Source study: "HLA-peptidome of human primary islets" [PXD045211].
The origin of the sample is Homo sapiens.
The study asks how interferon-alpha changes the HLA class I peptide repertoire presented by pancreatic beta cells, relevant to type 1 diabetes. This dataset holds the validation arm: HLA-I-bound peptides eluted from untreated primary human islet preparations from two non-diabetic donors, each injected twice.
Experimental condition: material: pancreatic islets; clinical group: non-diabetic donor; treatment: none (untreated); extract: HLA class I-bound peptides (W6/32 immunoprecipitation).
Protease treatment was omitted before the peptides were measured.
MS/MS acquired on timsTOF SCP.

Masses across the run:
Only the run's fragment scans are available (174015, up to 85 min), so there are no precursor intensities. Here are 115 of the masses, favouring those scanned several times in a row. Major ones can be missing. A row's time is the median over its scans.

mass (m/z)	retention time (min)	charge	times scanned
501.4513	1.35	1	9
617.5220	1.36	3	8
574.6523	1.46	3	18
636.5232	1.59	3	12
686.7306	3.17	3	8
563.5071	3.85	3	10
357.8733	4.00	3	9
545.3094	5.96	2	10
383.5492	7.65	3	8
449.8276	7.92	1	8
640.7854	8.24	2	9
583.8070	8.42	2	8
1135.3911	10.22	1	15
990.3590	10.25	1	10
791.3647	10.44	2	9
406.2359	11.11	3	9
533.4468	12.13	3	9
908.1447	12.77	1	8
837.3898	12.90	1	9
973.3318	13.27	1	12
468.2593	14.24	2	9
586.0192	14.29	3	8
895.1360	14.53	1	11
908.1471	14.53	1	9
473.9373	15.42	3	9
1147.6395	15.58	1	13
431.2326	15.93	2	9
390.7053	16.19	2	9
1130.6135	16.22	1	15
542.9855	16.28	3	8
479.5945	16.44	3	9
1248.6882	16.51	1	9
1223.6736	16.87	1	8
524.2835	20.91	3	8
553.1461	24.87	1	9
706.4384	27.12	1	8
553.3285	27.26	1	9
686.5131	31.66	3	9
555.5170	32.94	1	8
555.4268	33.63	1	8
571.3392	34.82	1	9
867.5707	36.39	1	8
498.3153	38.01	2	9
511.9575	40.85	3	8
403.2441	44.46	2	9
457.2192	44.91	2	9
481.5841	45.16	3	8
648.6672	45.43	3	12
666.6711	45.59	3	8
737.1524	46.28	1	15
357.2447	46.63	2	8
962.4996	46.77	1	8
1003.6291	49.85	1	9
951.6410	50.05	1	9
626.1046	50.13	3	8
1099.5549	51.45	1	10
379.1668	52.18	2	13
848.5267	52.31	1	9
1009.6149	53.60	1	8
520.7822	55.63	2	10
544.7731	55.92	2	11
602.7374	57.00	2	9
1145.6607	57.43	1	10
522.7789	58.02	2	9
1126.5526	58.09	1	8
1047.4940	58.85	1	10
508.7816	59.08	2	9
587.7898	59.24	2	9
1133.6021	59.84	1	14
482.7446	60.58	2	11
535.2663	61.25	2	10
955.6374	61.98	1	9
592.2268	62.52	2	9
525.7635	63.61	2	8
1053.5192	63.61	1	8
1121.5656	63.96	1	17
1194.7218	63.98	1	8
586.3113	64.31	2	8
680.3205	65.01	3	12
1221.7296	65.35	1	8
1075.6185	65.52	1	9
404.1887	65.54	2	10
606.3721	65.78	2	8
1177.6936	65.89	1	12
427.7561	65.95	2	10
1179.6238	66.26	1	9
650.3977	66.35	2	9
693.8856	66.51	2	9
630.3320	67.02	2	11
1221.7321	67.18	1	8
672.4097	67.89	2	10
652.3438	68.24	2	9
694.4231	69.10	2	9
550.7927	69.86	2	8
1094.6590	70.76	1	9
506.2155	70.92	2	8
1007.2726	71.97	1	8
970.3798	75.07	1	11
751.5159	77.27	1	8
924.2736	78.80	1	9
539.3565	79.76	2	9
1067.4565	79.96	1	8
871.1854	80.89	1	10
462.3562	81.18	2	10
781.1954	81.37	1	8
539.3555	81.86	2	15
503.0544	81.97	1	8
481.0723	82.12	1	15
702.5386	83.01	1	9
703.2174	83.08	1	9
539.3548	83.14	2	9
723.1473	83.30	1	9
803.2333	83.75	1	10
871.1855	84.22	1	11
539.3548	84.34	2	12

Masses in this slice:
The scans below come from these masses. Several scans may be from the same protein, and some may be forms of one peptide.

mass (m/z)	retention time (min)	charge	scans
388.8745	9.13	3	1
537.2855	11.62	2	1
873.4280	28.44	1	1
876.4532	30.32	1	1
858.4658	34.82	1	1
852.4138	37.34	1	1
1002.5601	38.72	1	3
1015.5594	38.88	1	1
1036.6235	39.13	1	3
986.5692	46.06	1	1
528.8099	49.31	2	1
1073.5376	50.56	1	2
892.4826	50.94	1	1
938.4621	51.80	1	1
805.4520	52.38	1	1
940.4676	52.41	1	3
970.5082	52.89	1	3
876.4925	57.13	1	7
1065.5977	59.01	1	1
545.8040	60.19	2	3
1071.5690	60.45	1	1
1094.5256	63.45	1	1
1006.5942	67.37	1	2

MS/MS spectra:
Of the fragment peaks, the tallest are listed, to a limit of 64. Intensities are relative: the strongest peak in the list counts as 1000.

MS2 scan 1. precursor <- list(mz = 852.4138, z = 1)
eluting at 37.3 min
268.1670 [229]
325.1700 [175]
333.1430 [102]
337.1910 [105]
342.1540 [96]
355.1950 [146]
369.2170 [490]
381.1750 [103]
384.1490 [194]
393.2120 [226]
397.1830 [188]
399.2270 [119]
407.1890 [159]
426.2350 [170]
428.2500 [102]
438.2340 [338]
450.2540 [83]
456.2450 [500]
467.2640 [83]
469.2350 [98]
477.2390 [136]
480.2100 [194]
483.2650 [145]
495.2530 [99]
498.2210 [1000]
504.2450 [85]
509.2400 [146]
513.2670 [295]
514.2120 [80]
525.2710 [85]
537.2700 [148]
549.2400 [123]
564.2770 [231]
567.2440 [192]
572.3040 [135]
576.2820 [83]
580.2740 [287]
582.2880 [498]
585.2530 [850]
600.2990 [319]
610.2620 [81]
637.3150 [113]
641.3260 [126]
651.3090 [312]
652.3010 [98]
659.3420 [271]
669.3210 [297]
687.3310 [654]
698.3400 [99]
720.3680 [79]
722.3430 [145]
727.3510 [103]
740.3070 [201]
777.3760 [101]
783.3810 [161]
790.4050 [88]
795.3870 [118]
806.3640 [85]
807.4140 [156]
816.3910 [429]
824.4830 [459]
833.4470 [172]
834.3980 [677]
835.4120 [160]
Leading candidate: GPLSTGSSF
Confidence in the match: 99%
Could also be: nothing close
From: 17S U2 SnRNP complex component HTATSF1 (HTATSF1, O43719)
Peak annotations:
  268.1670 b3
  333.1430 internal-STGS
  337.1910 b4-H2O
  355.1950 b4
  399.2270 internal-PLST
  428.2500 a5
  438.2340 b5-H2O
  456.2450 b5
  480.2100 y5-H2O
  495.2530 b6-H2O
  498.2210 y5
  513.2670 b6
  567.2440 y6-H2O
  572.3040 a7
  582.2880 b7-H2O
  585.2530 y6
  600.2990 b7
  659.3420 a8
  669.3210 b8-H2O
  687.3310 b8
  698.3400 y7
  777.3760 y8-H2O
  795.3870 y8
  834.3980 parent-H2O
  835.4120 parent-H2O isotope

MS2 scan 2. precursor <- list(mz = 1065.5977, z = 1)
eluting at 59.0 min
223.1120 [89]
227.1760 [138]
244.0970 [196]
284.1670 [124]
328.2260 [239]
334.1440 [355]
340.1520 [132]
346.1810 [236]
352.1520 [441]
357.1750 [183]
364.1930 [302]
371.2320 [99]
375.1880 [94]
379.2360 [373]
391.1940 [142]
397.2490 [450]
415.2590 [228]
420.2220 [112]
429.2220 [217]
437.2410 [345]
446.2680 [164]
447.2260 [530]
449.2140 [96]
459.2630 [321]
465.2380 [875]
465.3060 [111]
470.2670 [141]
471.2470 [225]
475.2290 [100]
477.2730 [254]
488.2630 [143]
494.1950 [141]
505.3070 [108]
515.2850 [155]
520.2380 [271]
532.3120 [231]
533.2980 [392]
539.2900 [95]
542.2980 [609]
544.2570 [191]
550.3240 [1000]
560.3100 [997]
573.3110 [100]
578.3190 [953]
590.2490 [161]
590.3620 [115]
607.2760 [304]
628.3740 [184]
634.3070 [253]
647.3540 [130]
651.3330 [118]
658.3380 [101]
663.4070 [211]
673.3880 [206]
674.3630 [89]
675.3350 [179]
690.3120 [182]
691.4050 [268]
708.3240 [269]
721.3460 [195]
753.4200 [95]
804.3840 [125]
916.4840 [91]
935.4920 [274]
Leading candidate: ILTSYINEL
Confidence in the match: 99%
Could also be: nothing close
From: Spatacsin (SPG11, Q96JI7)
Peak annotations:
  227.1760 b2
  328.2260 b3
  334.1440 internal-TSY-H2O
  346.1810 internal-SYI-H2O
  352.1520 internal-TSY
  357.1750 y3-H2O
  364.1930 internal-SYI
  375.1880 y3
  391.1940 internal-YIN
  397.2490 b4-H2O
  415.2590 b4
  465.2380 internal-LTSY
  470.2670 y4-H2O
  471.2470 y4-NH3
  488.2630 y4
  520.2380 internal-YINE
  550.3240 a5
  560.3100 b5-H2O
  578.3190 b5
  634.3070 y5-NH3
  651.3330 y5
  663.4070 a6
  673.3880 b6-H2O
  691.4050 b6
  721.3460 y6-NH3
  916.4840 b8-H2O
  935.4920 y8-NH3

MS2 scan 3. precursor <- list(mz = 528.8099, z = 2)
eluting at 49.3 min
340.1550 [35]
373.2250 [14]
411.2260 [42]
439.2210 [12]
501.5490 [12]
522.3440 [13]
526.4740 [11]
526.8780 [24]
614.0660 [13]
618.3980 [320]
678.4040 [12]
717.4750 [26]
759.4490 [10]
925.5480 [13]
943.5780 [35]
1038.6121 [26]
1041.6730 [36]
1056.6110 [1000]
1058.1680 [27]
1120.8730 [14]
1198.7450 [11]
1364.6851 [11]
Leading candidate: [Gln->pyro-Glu]-QLDVPFKVK
Confidence in the match: 90%
Could also be: nothing close
From: Intermembrane lipid transfer protein VPS13A (VPS13A, Q96RL7)
Peak annotations:
  340.1550 b3
  373.2250 internal-PFK
  411.2260 a4
  439.2210 b4
  618.3980 y5
  717.4750 y6
  1056.6110 parent

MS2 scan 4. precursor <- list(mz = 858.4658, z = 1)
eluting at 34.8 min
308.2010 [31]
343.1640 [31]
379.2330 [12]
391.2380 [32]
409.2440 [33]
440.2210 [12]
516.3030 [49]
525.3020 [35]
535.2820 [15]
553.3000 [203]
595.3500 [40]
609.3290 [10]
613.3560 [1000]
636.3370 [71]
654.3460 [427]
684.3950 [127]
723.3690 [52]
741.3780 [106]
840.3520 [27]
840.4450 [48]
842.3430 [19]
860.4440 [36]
Leading candidate: SSAPPITSV
Confidence in the match: 99%
Could also be: nothing close
From: Splicing factor 3A subunit 1 (SF3A1, Q15459)
Peak annotations:
  308.2010 internal-PPI
  343.1640 b4
  379.2330 internal-APPI
  409.2440 internal-PPIT
  516.3030 y5
  525.3020 a6
  535.2820 b6-H2O
  553.3000 b6
  595.3500 y6-H2O
  613.3560 y6
  636.3370 b7-H2O
  654.3460 b7
  684.3950 y7
  723.3690 b8-H2O
  741.3780 b8
  840.4450 parent-H2O

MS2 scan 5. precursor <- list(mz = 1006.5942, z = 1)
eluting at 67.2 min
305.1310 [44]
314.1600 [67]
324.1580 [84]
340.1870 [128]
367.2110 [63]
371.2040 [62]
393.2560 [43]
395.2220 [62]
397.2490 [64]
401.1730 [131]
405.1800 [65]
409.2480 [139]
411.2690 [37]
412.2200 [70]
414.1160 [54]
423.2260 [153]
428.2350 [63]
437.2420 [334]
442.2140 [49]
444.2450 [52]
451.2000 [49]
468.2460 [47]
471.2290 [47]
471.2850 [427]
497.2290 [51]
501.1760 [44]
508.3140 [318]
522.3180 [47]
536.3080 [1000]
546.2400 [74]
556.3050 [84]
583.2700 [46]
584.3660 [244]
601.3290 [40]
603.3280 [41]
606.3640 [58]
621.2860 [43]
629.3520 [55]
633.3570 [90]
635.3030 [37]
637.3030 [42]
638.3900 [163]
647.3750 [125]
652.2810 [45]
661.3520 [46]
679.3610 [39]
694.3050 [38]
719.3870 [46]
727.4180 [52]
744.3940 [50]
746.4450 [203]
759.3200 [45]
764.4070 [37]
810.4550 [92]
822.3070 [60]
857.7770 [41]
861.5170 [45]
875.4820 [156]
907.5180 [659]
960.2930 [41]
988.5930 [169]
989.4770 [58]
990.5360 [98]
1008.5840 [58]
Leading candidate: VPPELPIEL
Confidence in the match: 99%
Could also be: nothing close
From: Endoplasmic reticulum transmembrane helix translocase (ATP13A1, Q9HD20)
Peak annotations:
  324.1580 internal-PPE
  340.1870 internal-PEL
  423.2260 b4
  437.2420 internal-PPEL
  471.2850 y4
  508.3140 a5
  536.3080 b5
  584.3660 y5
  633.3570 b6
  647.3750 internal-PPELPI
  679.3610 internal-PELPIE
  746.4450 b7
  810.4550 y7
  875.4820 b8
  907.5180 y8
  988.5930 parent-H2O

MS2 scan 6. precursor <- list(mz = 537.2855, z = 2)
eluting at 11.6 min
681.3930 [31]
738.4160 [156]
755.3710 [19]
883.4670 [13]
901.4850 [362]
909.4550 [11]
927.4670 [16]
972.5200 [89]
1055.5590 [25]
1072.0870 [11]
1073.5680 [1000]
Leading candidate: TAYGGKYSVK
Confidence in the match: 99%
Could also be: nothing close
From: Dermokine (DMKN, Q6E0U4)
Peak annotations:
  681.3930 y6
  738.4160 y7
  883.4670 y8-H2O
  901.4850 y8
  909.4550 b9-H2O
  927.4670 b9
  972.5200 y9
  1073.5680 parent

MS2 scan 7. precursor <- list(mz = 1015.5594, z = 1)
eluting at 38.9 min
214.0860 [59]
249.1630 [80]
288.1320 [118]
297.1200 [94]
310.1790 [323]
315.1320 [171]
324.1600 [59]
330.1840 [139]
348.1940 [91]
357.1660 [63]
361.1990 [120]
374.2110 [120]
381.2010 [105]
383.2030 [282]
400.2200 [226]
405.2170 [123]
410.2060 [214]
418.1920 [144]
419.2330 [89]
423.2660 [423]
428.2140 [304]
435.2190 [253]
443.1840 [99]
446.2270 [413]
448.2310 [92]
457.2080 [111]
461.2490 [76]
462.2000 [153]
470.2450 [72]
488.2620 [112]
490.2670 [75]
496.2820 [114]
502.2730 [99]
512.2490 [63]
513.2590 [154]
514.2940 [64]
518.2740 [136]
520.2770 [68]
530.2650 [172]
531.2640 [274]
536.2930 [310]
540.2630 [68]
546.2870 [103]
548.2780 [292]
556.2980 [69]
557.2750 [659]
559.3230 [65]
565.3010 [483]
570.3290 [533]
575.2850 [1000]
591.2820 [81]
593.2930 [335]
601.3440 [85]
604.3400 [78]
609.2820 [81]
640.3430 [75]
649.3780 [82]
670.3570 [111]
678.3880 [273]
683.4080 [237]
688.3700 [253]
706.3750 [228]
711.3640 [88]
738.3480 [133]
Leading candidate: GTSSLFIYK
Confidence in the match: 99%
Could also be: nothing close
From: BBSome complex assembly protein BBS10 (BBS10, Q8TAM1)
Peak annotations:
  310.1790 y2
  315.1320 b4-H2O
  330.1840 internal-SLF-H2O
  348.1940 internal-SLF
  423.2660 y3
  428.2140 b5-H2O
  435.2190 internal-SSLF
  446.2270 b5
  565.3010 a6
  570.3290 y4
  575.2850 b6-H2O
  593.2930 b6
  678.3880 a7
  683.4080 y5
  688.3700 b7-H2O
  706.3750 b7

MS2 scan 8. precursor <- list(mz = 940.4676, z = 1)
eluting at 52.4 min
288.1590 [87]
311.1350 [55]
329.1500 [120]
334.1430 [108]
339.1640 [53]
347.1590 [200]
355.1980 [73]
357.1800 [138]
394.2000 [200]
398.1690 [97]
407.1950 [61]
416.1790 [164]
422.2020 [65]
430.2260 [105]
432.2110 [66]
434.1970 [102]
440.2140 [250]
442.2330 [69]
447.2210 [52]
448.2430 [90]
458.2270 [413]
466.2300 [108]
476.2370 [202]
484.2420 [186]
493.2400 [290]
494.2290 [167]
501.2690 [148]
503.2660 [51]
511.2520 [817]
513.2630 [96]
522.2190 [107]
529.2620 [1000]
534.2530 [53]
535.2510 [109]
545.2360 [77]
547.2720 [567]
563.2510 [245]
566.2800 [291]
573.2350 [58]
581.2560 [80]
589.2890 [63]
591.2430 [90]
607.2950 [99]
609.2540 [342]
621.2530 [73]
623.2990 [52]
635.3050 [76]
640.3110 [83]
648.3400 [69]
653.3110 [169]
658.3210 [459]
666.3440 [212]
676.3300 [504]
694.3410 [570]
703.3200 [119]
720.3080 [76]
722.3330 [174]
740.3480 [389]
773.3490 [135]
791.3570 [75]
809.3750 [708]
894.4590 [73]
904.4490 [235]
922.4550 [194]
Leading candidate: SISSTAFDI
Confidence in the match: 99%
Could also be: nothing close
From: Clustered mitochondria protein homolog (CLUH, O75153)
Peak annotations:
  288.1590 b3
  334.1430 internal-AFD
  347.1590 internal-SSTA
  357.1800 b4-H2O
  394.2000 y3
  407.1950 internal-STAF
  447.2210 y4-H2O
  448.2430 a5
  458.2270 b5-H2O
  476.2370 b5
  529.2620 b6-H2O
  547.2720 b6
  566.2800 y5
  635.3050 y6-H2O
  653.3110 y6
  666.3440 a7
  676.3300 b7-H2O
  694.3410 b7
  722.3330 y7-H2O
  740.3480 y7
  791.3570 b8-H2O
  809.3750 b8
  922.4550 parent-H2O

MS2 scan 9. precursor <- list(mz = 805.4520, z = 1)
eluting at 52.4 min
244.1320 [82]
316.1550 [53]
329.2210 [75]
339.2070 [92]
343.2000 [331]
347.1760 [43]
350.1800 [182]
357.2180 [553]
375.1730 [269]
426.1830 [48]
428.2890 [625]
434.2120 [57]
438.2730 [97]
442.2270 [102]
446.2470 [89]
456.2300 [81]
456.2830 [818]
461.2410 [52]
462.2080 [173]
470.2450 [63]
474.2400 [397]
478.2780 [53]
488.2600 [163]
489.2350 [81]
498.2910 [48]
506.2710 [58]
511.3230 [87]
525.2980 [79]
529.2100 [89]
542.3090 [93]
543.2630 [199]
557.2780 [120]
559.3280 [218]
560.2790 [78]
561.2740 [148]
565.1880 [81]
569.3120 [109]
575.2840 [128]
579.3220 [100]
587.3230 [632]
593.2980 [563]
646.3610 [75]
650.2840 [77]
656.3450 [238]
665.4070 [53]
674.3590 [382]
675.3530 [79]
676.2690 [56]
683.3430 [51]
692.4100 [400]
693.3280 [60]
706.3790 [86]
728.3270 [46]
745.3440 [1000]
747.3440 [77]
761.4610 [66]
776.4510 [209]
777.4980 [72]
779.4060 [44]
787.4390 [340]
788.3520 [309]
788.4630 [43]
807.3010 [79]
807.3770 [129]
Leading candidate: VISGVMSL
Confidence in the match: 95%
Could also be: nothing close
From: Apolipoprotein L6 (APOL6, Q9BWW8)
Peak annotations:
  244.1320 internal-SGV
  329.2210 a4
  339.2070 b4-H2O
  350.1800 y3
  357.2180 b4
  375.1730 internal-SGVM
  428.2890 a5
  438.2730 b5-H2O
  456.2830 b5
  488.2600 y5-H2O
  506.2710 y5
  559.3280 a6
  569.3120 b6-H2O
  575.2840 y6-H2O
  587.3230 b6
  593.2980 y6
  646.3610 a7
  656.3450 b7-H2O
  674.3590 b7
  675.3530 b7 isotope
  706.3790 y7
  787.4390 parent-H2O

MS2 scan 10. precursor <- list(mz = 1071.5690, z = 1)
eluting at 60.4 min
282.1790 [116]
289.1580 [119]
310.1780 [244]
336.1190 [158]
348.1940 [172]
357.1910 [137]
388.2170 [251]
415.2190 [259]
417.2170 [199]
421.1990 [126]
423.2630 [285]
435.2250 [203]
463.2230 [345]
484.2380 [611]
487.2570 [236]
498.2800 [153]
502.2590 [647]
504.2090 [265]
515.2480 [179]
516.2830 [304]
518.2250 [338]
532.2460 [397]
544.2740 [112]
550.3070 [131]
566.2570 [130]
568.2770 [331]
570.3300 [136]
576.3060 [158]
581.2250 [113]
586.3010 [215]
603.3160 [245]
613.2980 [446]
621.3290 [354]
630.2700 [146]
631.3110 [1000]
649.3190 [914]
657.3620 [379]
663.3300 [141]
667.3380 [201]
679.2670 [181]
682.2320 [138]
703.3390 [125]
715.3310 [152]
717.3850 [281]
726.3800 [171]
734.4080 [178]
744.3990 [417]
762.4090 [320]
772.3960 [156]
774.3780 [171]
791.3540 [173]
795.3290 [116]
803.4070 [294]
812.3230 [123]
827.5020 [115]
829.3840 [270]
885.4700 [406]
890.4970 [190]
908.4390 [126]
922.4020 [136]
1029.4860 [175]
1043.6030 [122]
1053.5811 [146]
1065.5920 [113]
Leading candidate: SVLDSFLKY
Confidence in the match: 99%
Could also be: nothing close
From: Spatacsin (SPG11, Q96JI7)
Peak annotations:
  310.1780 y2
  348.1940 internal-SFL
  415.2190 b4
  423.2630 y3
  463.2230 internal-LDSF
  484.2380 b5-H2O
  502.2590 b5
  570.3300 y4
  621.3290 a6
  631.3110 b6-H2O
  649.3190 b6
  657.3620 y5
  734.4080 a7
  744.3990 b7-H2O
  762.4090 b7
  772.3960 y6
  885.4700 y7
  890.4970 b8
  1053.5811 parent-H2O

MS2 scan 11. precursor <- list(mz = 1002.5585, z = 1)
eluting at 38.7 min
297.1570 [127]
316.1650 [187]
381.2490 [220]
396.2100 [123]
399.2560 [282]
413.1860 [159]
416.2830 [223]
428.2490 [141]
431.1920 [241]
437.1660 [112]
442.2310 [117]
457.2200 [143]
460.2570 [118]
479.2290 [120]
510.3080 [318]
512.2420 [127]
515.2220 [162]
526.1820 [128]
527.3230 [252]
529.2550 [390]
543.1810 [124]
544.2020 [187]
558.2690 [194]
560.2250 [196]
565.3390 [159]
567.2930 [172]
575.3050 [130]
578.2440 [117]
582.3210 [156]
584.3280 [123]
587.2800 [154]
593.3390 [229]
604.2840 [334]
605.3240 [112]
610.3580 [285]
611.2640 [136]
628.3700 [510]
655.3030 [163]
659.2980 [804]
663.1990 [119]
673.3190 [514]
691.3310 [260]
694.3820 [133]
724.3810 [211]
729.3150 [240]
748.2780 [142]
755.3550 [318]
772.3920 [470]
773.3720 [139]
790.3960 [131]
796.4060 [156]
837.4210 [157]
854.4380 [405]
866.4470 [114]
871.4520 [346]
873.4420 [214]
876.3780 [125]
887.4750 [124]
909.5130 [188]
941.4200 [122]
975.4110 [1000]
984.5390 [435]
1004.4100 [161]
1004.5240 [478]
Leading candidate: VLVSQTNEL
Confidence in the match: 99%
Could also be: nothing close
From: Transcription factor 20 (TCF20, Q9UGU0)
Peak annotations:
  381.2490 b4-H2O
  399.2560 b4
  428.2490 internal-LVSQ
  431.1920 internal-SQTN
  510.3080 b5-NH3
  527.3230 b5
  587.2800 y5-NH3
  604.2840 y5
  610.3580 b6-H2O
  628.3700 b6
  673.3190 y6-H2O
  691.3310 y6
  724.3810 b7-H2O
  772.3920 y7-H2O
  773.3720 y7-NH3
  790.3960 y7
  854.4380 b8-NH3
  871.4520 b8
  984.5390 parent-H2O

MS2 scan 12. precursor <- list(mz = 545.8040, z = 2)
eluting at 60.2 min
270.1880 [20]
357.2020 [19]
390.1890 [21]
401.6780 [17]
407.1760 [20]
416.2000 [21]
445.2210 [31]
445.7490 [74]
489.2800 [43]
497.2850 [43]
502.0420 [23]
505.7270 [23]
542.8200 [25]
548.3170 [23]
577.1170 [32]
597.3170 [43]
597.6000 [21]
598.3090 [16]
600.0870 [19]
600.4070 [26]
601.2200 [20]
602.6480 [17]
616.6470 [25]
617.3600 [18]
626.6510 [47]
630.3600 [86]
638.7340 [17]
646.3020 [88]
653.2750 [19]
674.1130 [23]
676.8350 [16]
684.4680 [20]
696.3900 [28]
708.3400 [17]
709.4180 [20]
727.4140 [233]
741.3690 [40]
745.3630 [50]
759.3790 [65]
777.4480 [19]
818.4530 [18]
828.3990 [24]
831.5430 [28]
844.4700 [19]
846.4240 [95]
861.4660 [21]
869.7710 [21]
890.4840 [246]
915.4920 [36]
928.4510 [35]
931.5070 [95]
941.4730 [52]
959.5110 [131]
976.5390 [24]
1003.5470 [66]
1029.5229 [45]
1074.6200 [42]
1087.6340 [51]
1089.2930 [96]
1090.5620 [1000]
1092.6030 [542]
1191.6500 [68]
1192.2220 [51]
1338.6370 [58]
Leading candidate: SLYPHFTLL
Confidence in the match: 99%
Could also be: nothing close
From: GDP-Man:Man(3)GlcNAc(2)-PP-Dol alpha-1,2-mannosyltransferase (ALG11, Q2TAA5)
Peak annotations:
  445.7490 y7 2+
  598.3090 b5
  630.3600 y5
  709.4180 y6-H2O
  727.4140 y6
  745.3630 b6
  828.3990 b7-H2O
  846.4240 b7
  890.4840 y7
  931.5070 a8
  941.4730 b8-H2O
  959.5110 b8
  1003.5470 y8

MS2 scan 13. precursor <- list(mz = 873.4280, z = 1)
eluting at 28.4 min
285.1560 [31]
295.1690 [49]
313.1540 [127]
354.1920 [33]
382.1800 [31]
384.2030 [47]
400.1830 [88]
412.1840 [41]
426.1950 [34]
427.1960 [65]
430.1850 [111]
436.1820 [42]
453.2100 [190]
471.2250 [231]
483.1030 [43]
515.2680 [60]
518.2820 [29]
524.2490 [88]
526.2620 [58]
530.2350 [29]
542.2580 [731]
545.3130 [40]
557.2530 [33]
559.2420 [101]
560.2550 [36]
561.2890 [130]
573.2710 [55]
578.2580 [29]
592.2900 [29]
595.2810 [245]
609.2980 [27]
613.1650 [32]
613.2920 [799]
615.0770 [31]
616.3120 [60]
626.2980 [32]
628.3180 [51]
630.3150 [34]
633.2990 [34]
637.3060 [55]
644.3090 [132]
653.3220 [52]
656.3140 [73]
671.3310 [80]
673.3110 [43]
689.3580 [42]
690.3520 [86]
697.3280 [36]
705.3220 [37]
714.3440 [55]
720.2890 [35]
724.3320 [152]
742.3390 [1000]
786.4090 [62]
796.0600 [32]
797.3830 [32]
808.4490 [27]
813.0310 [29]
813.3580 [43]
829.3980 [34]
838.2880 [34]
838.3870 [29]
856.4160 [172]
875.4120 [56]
Leading candidate: SPQSAAAEL
Confidence in the match: 99%
Could also be: nothing close
From: Forkhead box protein C1 (FOXC1, Q12948)
Peak annotations:
  285.1560 a3
  313.1540 b3
  382.1800 b4-H2O
  400.1830 b4
  453.2100 b5-H2O
  471.2250 b5
  524.2490 b6-H2O
  526.2620 internal-PQSAAA
  542.2580 b6
  561.2890 y6
  595.2810 b7-H2O
  613.2920 b7
  671.3310 y7-H2O
  689.3580 y7
  714.3440 a8
  724.3320 b8-H2O
  742.3390 b8
  786.4090 y8
  856.4160 parent-NH3

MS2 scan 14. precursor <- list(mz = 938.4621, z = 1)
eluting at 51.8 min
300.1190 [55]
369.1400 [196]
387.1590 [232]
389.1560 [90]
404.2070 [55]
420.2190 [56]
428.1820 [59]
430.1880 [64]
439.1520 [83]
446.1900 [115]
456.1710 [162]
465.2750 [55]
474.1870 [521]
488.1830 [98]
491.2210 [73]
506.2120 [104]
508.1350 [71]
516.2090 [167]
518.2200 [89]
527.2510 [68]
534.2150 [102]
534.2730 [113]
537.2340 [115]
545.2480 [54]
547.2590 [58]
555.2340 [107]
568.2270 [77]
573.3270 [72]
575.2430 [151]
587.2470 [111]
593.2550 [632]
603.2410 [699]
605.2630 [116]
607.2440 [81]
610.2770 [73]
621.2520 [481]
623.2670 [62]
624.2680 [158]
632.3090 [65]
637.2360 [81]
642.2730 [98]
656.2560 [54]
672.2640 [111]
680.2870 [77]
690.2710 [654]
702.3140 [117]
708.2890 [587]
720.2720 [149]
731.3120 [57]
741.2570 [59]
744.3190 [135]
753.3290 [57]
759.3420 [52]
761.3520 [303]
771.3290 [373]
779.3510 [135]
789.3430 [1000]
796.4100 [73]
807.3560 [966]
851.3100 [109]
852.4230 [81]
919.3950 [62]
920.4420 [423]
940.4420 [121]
Leading candidate: SPSDSFSVL
Confidence in the match: 95%
Could also be: nothing close
From: Intermembrane lipid transfer protein VPS13A (VPS13A, Q96RL7)
Peak annotations:
  300.1190 internal-PSD
  369.1400 b4-H2O
  387.1590 b4
  446.1900 a5
  456.1710 b5-H2O
  465.2750 y4
  474.1870 b5
  593.2550 a6
  603.2410 b6-H2O
  621.2520 b6
  680.2870 a7
  690.2710 b7-H2O
  708.2890 b7
  789.3430 b8-H2O
  807.3560 b8
  920.4420 parent-H2O

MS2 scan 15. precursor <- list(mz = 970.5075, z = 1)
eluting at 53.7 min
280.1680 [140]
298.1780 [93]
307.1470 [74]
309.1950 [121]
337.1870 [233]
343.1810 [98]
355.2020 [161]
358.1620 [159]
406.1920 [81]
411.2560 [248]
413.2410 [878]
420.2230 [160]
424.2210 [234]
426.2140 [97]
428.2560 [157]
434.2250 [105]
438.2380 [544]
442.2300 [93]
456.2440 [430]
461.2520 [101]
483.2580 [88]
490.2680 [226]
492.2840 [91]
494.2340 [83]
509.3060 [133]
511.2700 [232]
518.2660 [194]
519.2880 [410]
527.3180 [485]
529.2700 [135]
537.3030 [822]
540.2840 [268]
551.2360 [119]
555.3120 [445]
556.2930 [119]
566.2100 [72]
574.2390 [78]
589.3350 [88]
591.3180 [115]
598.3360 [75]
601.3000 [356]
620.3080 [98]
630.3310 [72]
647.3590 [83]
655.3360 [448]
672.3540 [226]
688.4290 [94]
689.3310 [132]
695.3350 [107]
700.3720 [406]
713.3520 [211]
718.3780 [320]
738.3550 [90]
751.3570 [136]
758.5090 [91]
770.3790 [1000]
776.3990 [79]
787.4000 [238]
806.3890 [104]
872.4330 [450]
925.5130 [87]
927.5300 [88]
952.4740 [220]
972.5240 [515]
Leading candidate: VTGPSIYSF
Confidence in the match: 95%
Could also be: nothing close
From: V-type proton ATPase subunit S1 (ATP6AP1, Q15904)
Peak annotations:
  280.1680 internal-PSI-H2O
  298.1780 internal-PSI
  337.1870 b4-H2O
  355.2020 b4
  424.2210 b5-H2O
  442.2300 b5
  511.2700 y4-H2O
  527.3180 a6
  529.2700 y4
  537.3030 b6-H2O
  555.3120 b6
  695.3350 y6-H2O
  700.3720 b7-H2O
  713.3520 y6
  718.3780 b7
  770.3790 y7
  787.4000 b8-H2O
  952.4740 parent-H2O

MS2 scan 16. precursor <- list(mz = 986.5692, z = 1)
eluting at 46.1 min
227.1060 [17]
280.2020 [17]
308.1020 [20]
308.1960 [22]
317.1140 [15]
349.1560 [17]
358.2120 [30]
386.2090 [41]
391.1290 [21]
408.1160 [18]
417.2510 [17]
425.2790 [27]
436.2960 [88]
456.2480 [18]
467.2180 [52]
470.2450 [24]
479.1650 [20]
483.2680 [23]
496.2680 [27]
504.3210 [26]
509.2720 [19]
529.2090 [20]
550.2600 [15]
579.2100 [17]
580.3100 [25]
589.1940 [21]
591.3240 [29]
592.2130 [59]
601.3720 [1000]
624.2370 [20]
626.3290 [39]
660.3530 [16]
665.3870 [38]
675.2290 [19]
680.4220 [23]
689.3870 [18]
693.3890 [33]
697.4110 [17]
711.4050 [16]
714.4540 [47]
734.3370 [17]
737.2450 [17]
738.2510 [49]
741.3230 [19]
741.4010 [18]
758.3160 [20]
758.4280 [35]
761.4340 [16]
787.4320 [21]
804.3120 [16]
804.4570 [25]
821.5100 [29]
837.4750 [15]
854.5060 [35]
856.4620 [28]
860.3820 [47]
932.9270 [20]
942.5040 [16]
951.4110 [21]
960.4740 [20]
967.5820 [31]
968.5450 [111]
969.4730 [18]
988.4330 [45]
Leading candidate: SANIPPLKF
Confidence in the match: 99%
Could also be: nothing close
From: Clustered mitochondria protein homolog (CLUH, O75153)
Peak annotations:
  308.1960 internal-IPP
  358.2120 a4
  386.2090 b4
  436.2960 internal-PPLK
  483.2680 b5
  504.3210 y4
  580.3100 b6
  601.3720 y5
  693.3890 b7
  697.4110 y6-NH3
  714.4540 y6
  804.4570 b8-NH3
  821.5100 b8
  968.5450 parent-H2O

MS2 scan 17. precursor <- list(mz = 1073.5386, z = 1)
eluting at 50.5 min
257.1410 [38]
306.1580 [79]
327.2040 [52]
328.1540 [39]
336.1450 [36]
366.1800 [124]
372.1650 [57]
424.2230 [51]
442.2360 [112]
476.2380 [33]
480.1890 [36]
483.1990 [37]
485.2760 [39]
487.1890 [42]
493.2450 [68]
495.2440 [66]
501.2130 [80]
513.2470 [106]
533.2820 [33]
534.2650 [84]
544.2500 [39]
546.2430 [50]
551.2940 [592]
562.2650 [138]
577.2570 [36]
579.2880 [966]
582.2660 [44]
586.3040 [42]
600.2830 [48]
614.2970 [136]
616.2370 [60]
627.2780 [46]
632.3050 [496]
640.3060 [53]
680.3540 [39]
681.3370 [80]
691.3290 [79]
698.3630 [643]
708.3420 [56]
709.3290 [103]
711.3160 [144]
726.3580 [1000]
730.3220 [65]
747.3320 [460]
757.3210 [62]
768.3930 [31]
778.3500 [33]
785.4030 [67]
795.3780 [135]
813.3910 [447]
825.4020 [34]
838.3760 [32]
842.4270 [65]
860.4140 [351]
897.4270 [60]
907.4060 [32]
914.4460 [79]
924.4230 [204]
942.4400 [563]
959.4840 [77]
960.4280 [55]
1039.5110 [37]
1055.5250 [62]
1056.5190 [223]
Leading candidate: NVLDHFSEL
Confidence in the match: 99%
Could also be: nothing close
From: Clustered mitochondria protein homolog (CLUH, O75153)
Peak annotations:
  327.2040 b3
  366.1800 internal-LDH
  372.1650 internal-HFS
  424.2230 b4-H2O
  442.2360 b4
  487.1890 internal-DHFS
  495.2440 y4
  501.2130 internal-HFSE
  513.2470 internal-LDHF
  551.2940 a5
  562.2650 b5-NH3
  579.2880 b5
  614.2970 y5-H2O
  632.3050 y5
  698.3630 a6
  708.3420 b6-H2O
  709.3290 b6-NH3
  726.3580 b6
  747.3320 y6
  785.4030 a7
  795.3780 b7-H2O
  813.3910 b7
  860.4140 y7
  914.4460 a8
  924.4230 b8-H2O
  942.4400 b8
  959.4840 y8
  1055.5250 parent-H2O

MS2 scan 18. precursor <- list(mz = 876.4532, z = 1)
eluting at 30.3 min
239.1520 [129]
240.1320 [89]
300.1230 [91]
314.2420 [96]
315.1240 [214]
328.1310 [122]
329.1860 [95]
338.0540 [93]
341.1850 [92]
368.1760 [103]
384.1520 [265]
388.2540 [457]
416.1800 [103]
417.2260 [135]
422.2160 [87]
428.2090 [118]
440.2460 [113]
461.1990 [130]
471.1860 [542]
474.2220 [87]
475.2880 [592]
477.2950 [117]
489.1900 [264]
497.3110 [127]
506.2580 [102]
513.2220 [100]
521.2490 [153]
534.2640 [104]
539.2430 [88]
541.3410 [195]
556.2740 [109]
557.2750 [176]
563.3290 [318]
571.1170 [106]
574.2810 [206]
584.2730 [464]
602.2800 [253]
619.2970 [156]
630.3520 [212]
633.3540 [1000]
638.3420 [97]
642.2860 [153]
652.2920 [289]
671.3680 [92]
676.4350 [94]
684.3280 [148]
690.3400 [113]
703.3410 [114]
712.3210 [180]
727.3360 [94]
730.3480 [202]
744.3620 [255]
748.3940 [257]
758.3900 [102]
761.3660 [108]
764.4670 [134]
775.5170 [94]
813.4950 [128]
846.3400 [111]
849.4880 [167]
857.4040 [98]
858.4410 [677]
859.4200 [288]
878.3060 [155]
Leading candidate: GADASSLQK
Confidence in the match: 99%
Could also be: nothing close
From: Dermokine (DMKN, Q6E0U4)
Peak annotations:
  315.1240 b4
  329.1860 internal-SLQ
  384.1520 b5-H2O
  388.2540 y3
  461.1990 a6
  471.1860 b6-H2O
  475.2880 y4
  489.1900 b6
  574.2810 a7
  584.2730 b7-H2O
  602.2800 b7
  633.3540 y6
  712.3210 b8-H2O
  730.3480 b8
  748.3940 y7
  858.4410 parent-H2O
  859.4200 parent-NH3

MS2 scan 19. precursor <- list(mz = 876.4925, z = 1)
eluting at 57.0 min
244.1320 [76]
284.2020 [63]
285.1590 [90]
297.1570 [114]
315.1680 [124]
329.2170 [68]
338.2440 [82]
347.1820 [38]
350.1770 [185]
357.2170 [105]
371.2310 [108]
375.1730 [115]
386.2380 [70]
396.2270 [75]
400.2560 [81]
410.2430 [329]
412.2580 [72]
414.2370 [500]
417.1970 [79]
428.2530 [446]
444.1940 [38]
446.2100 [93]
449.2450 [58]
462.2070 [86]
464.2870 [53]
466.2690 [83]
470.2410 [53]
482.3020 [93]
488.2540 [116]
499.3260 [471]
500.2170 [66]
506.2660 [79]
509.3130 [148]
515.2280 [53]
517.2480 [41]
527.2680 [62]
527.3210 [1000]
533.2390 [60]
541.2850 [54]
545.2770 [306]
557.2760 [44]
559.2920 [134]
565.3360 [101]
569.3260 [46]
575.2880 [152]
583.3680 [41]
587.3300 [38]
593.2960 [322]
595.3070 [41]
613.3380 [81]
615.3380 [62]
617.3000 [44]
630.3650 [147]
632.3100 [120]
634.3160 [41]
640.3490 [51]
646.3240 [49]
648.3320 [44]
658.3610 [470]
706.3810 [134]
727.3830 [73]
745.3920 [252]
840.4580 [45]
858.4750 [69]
Compared with scan 9, the neutral mass is about 71.04 Da heavier. Shared peaks include that scan's y3, y5, y6 and y7. Shifted by that mass: scan 9's b4 to 428.2530 (b5 here), b5 to 527.3210 (b6 here), b6 to 658.3610 (b7 here), b7 to 745.3920 (b8 here).
Leading candidate: AVISGVMSL
Confidence in the match: 99%
Could also be: nothing close
From: Apolipoprotein L6 (APOL6, Q9BWW8)
Peak annotations:
  244.1320 internal-SGV
  284.2020 b3
  350.1770 y3
  357.2170 internal-VISG
  371.2310 b4
  375.1730 internal-SGVM
  400.2560 a5
  410.2430 b5-H2O
  428.2530 b5
  449.2450 y4
  488.2540 y5-H2O
  499.3260 a6
  506.2660 y5
  509.3130 b6-H2O
  527.3210 b6
  575.2880 y6-H2O
  593.2960 y6
  630.3650 a7
  640.3490 b7-H2O
  658.3610 b7
  706.3810 y7
  727.3830 b8-H2O
  745.3920 b8
  858.4750 parent-H2O

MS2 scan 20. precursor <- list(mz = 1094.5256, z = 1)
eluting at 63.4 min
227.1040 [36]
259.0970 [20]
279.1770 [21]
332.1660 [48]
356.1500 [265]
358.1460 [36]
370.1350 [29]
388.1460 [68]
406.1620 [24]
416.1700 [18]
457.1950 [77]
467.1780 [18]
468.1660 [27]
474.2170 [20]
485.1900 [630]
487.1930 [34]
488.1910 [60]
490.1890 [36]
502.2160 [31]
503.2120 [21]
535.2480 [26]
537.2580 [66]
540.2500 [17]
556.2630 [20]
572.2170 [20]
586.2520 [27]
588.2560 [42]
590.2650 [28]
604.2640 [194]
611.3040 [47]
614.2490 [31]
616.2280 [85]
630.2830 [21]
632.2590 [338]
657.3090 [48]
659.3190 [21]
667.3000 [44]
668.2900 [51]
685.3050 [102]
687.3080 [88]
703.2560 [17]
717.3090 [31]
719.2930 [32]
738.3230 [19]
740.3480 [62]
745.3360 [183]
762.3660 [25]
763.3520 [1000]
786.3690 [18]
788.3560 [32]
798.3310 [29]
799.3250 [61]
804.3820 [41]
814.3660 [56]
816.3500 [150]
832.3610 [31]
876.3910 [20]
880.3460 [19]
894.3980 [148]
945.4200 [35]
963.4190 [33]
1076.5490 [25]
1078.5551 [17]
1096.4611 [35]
Leading candidate: SLMPEEEFL
Confidence in the match: 99%
Could also be: nothing close
From: Splicing factor 3A subunit 1 (SF3A1, Q15459)
Peak annotations:
  332.1660 b3
  356.1500 internal-PEE
  358.1460 internal-MPE
  406.1620 internal-EEF
  485.1900 internal-PEEE
  487.1930 internal-MPEE
  537.2580 y4
  540.2500 b5-H2O
  632.2590 internal-PEEEF
  659.3190 a6
  687.3080 b6
  763.3520 y6
  788.3560 a7
  798.3310 b7-H2O
  816.3500 b7
  876.3910 y7-H2O
  894.3980 y7
  963.4190 b8

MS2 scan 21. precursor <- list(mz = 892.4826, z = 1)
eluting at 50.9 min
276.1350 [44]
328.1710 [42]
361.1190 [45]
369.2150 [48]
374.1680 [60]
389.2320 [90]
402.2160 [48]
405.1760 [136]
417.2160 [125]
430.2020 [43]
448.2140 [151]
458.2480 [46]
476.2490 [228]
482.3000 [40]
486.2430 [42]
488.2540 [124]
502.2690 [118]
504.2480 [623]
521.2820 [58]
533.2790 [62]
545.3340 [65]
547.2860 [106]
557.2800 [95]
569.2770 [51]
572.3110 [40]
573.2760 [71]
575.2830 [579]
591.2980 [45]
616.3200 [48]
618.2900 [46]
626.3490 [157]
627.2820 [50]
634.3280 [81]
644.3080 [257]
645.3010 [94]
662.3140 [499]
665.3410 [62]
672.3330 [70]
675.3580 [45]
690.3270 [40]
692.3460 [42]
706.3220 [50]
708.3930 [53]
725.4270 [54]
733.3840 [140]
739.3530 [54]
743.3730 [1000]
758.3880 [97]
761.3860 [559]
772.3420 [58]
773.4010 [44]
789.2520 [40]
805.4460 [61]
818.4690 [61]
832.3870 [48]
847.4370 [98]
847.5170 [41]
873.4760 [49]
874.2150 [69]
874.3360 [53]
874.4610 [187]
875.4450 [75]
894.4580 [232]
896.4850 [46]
Leading candidate: SPYGVASVL
Confidence in the match: 99%
Could also be: nothing close
From: Plasminogen activator inhibitor 1 (SERPINE1, P05121)
Peak annotations:
  389.2320 y4
  405.1760 b4
  417.2160 internal-PYGV
  476.2490 a5
  486.2430 b5-H2O
  488.2540 internal-PYGVA
  504.2480 b5
  545.3340 y6
  547.2860 a6
  557.2800 b6-H2O
  575.2830 b6
  634.3280 a7
  644.3080 b7-H2O
  645.3010 b7-H2O isotope
  662.3140 b7
  708.3930 y7
  733.3840 a8
  743.3730 b8-H2O
  761.3860 b8
  805.4460 y8
  874.4610 parent-H2O
  875.4450 parent-NH3

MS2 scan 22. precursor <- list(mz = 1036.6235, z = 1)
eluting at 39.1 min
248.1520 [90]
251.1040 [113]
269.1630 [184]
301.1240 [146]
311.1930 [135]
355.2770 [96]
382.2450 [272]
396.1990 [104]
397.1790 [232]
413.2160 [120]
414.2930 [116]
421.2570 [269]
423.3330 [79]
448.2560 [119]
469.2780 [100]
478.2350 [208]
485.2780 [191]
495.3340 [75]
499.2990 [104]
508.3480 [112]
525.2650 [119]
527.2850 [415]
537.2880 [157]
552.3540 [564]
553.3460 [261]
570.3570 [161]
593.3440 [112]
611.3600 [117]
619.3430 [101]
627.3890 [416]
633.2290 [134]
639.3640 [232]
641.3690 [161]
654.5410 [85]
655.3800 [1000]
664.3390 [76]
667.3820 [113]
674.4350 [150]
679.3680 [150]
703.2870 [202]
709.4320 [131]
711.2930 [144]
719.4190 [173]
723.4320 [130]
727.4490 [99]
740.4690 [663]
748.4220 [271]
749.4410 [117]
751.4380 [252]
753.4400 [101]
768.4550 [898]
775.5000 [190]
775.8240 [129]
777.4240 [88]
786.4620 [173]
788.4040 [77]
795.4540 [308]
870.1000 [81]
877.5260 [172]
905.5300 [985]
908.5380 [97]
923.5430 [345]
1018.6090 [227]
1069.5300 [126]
Leading candidate: KLQDGLLHI
Confidence in the match: 99%
Could also be: nothing close
From: Metalloproteinase inhibitor 1 (TIMP1, P01033)
Peak annotations:
  269.1630 y2
  382.2450 y3
  421.2570 internal-GLLH
  485.2780 b4
  495.3340 y4
  525.2650 b5-NH3
  552.3540 y5
  627.3890 a6
  655.3800 b6
  667.3820 y6
  740.4690 a7
  751.4380 b7-NH3
  768.4550 b7
  777.4240 y7-H2O
  795.4540 y7
  877.5260 a8
  905.5300 b8
  908.5380 y8
  1018.6090 parent-H2O

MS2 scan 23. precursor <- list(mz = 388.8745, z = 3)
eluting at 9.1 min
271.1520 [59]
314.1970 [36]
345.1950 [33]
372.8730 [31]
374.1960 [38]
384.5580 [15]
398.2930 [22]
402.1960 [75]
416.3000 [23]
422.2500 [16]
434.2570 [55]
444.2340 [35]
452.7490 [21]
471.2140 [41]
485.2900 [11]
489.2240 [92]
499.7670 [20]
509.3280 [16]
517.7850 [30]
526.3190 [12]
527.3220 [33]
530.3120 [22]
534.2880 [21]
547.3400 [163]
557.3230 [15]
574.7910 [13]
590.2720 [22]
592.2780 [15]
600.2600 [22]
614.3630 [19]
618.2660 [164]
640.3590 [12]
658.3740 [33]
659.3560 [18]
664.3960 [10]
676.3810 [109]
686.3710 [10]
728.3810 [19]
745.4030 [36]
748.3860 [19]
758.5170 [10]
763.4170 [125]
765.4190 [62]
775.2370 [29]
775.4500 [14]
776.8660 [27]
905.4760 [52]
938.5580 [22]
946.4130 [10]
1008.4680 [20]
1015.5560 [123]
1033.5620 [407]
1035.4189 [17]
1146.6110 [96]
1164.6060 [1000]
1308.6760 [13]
Leading candidate: RNMSEIRKM
Confidence in the match: 99%
Could also be: nothing close
From: Endoplasmic reticulum transmembrane helix translocase (ATP13A1, Q9HD20)
Peak annotations:
  271.1520 b2
  374.1960 a3
  398.2930 internal-IRK
  402.1960 b3
  434.2570 y3
  444.2340 b7 2+
  471.2140 b4-H2O
  489.2240 b4
  499.7670 b8-NH3 2+
  530.3120 y4-NH3
  547.3400 y4
  590.2720 a5
  600.2600 b5-H2O
  618.2660 b5
  658.3740 y5-H2O
  659.3560 y5-NH3
  676.3810 y5
  745.4030 y6-H2O
  763.4170 y6
  1015.5560 b8
  1164.6060 parent

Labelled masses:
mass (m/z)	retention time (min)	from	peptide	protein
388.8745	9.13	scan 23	RNMSEIRKM	ATP13A1
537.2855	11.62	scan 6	TAYGGKYSVK	DMKN
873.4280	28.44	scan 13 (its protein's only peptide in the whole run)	SPQSAAAEL	FOXC1 (rests on one peptide)
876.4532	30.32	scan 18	GADASSLQK	DMKN
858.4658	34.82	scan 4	SSAPPITSV	SF3A1
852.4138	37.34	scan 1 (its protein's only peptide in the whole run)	GPLSTGSSF	HTATSF1 (rests on one peptide)
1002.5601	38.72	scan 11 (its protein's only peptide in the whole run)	VLVSQTNEL	TCF20 (rests on one peptide)
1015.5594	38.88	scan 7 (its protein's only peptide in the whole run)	GTSSLFIYK	BBS10 (rests on one peptide)
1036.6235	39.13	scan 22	KLQDGLLHI	TIMP1
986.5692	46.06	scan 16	SANIPPLKF	CLUH
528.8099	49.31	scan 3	[Gln->pyro-Glu]-QLDVPFKVK	VPS13A
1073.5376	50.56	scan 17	NVLDHFSEL	CLUH
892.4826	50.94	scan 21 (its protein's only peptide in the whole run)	SPYGVASVL	SERPINE1 (rests on one peptide)
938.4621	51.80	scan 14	SPSDSFSVL	VPS13A
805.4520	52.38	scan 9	VISGVMSL	APOL6
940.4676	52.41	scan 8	SISSTAFDI	CLUH
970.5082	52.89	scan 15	VTGPSIYSF	ATP6AP1
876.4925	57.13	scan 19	AVISGVMSL	APOL6
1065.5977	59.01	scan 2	ILTSYINEL	SPG11
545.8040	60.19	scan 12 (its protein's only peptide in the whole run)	SLYPHFTLL	ALG11 (rests on one peptide)
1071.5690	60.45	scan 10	SVLDSFLKY	SPG11
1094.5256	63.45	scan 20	SLMPEEEFL	SF3A1
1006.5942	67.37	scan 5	VPPELPIEL	ATP13A1

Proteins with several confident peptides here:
- Scans 2 and 10: 2 peptides of Spatacsin (SPG11, Q96JI7). These scans cover residues 642-650 and 828-836 of its 2443 residues.
- Scans 3 and 14: 2 peptides of Intermembrane lipid transfer protein VPS13A (VPS13A, Q96RL7). These scans cover residues 50-58 and 1891-1899 of its 3174 residues.
- Scans 4 and 20: 2 peptides of Splicing factor 3A subunit 1 (SF3A1, Q15459). These scans cover residues 568-576 and 690-698 of its 793 residues.
- Scans 5 and 23: 2 peptides of Endoplasmic reticulum transmembrane helix translocase (ATP13A1, Q9HD20). These scans cover residues 286-294 and 489-497 of its 1204 residues.
- Scans 6 and 18: 2 peptides of Dermokine (DMKN, Q6E0U4). These scans cover residues 414-422 and 440-449 of its 476 residues.
- Scans 8, 16 and 17: 3 peptides of Clustered mitochondria protein homolog (CLUH, O75153). These scans cover residues 96-104, 707-715 and 1217-1225 of its 1309 residues.
- Scans 9 and 19: 2 peptides of Apolipoprotein L6 (APOL6, Q9BWW8). These scans cover residues 85-93 of its 343 residues.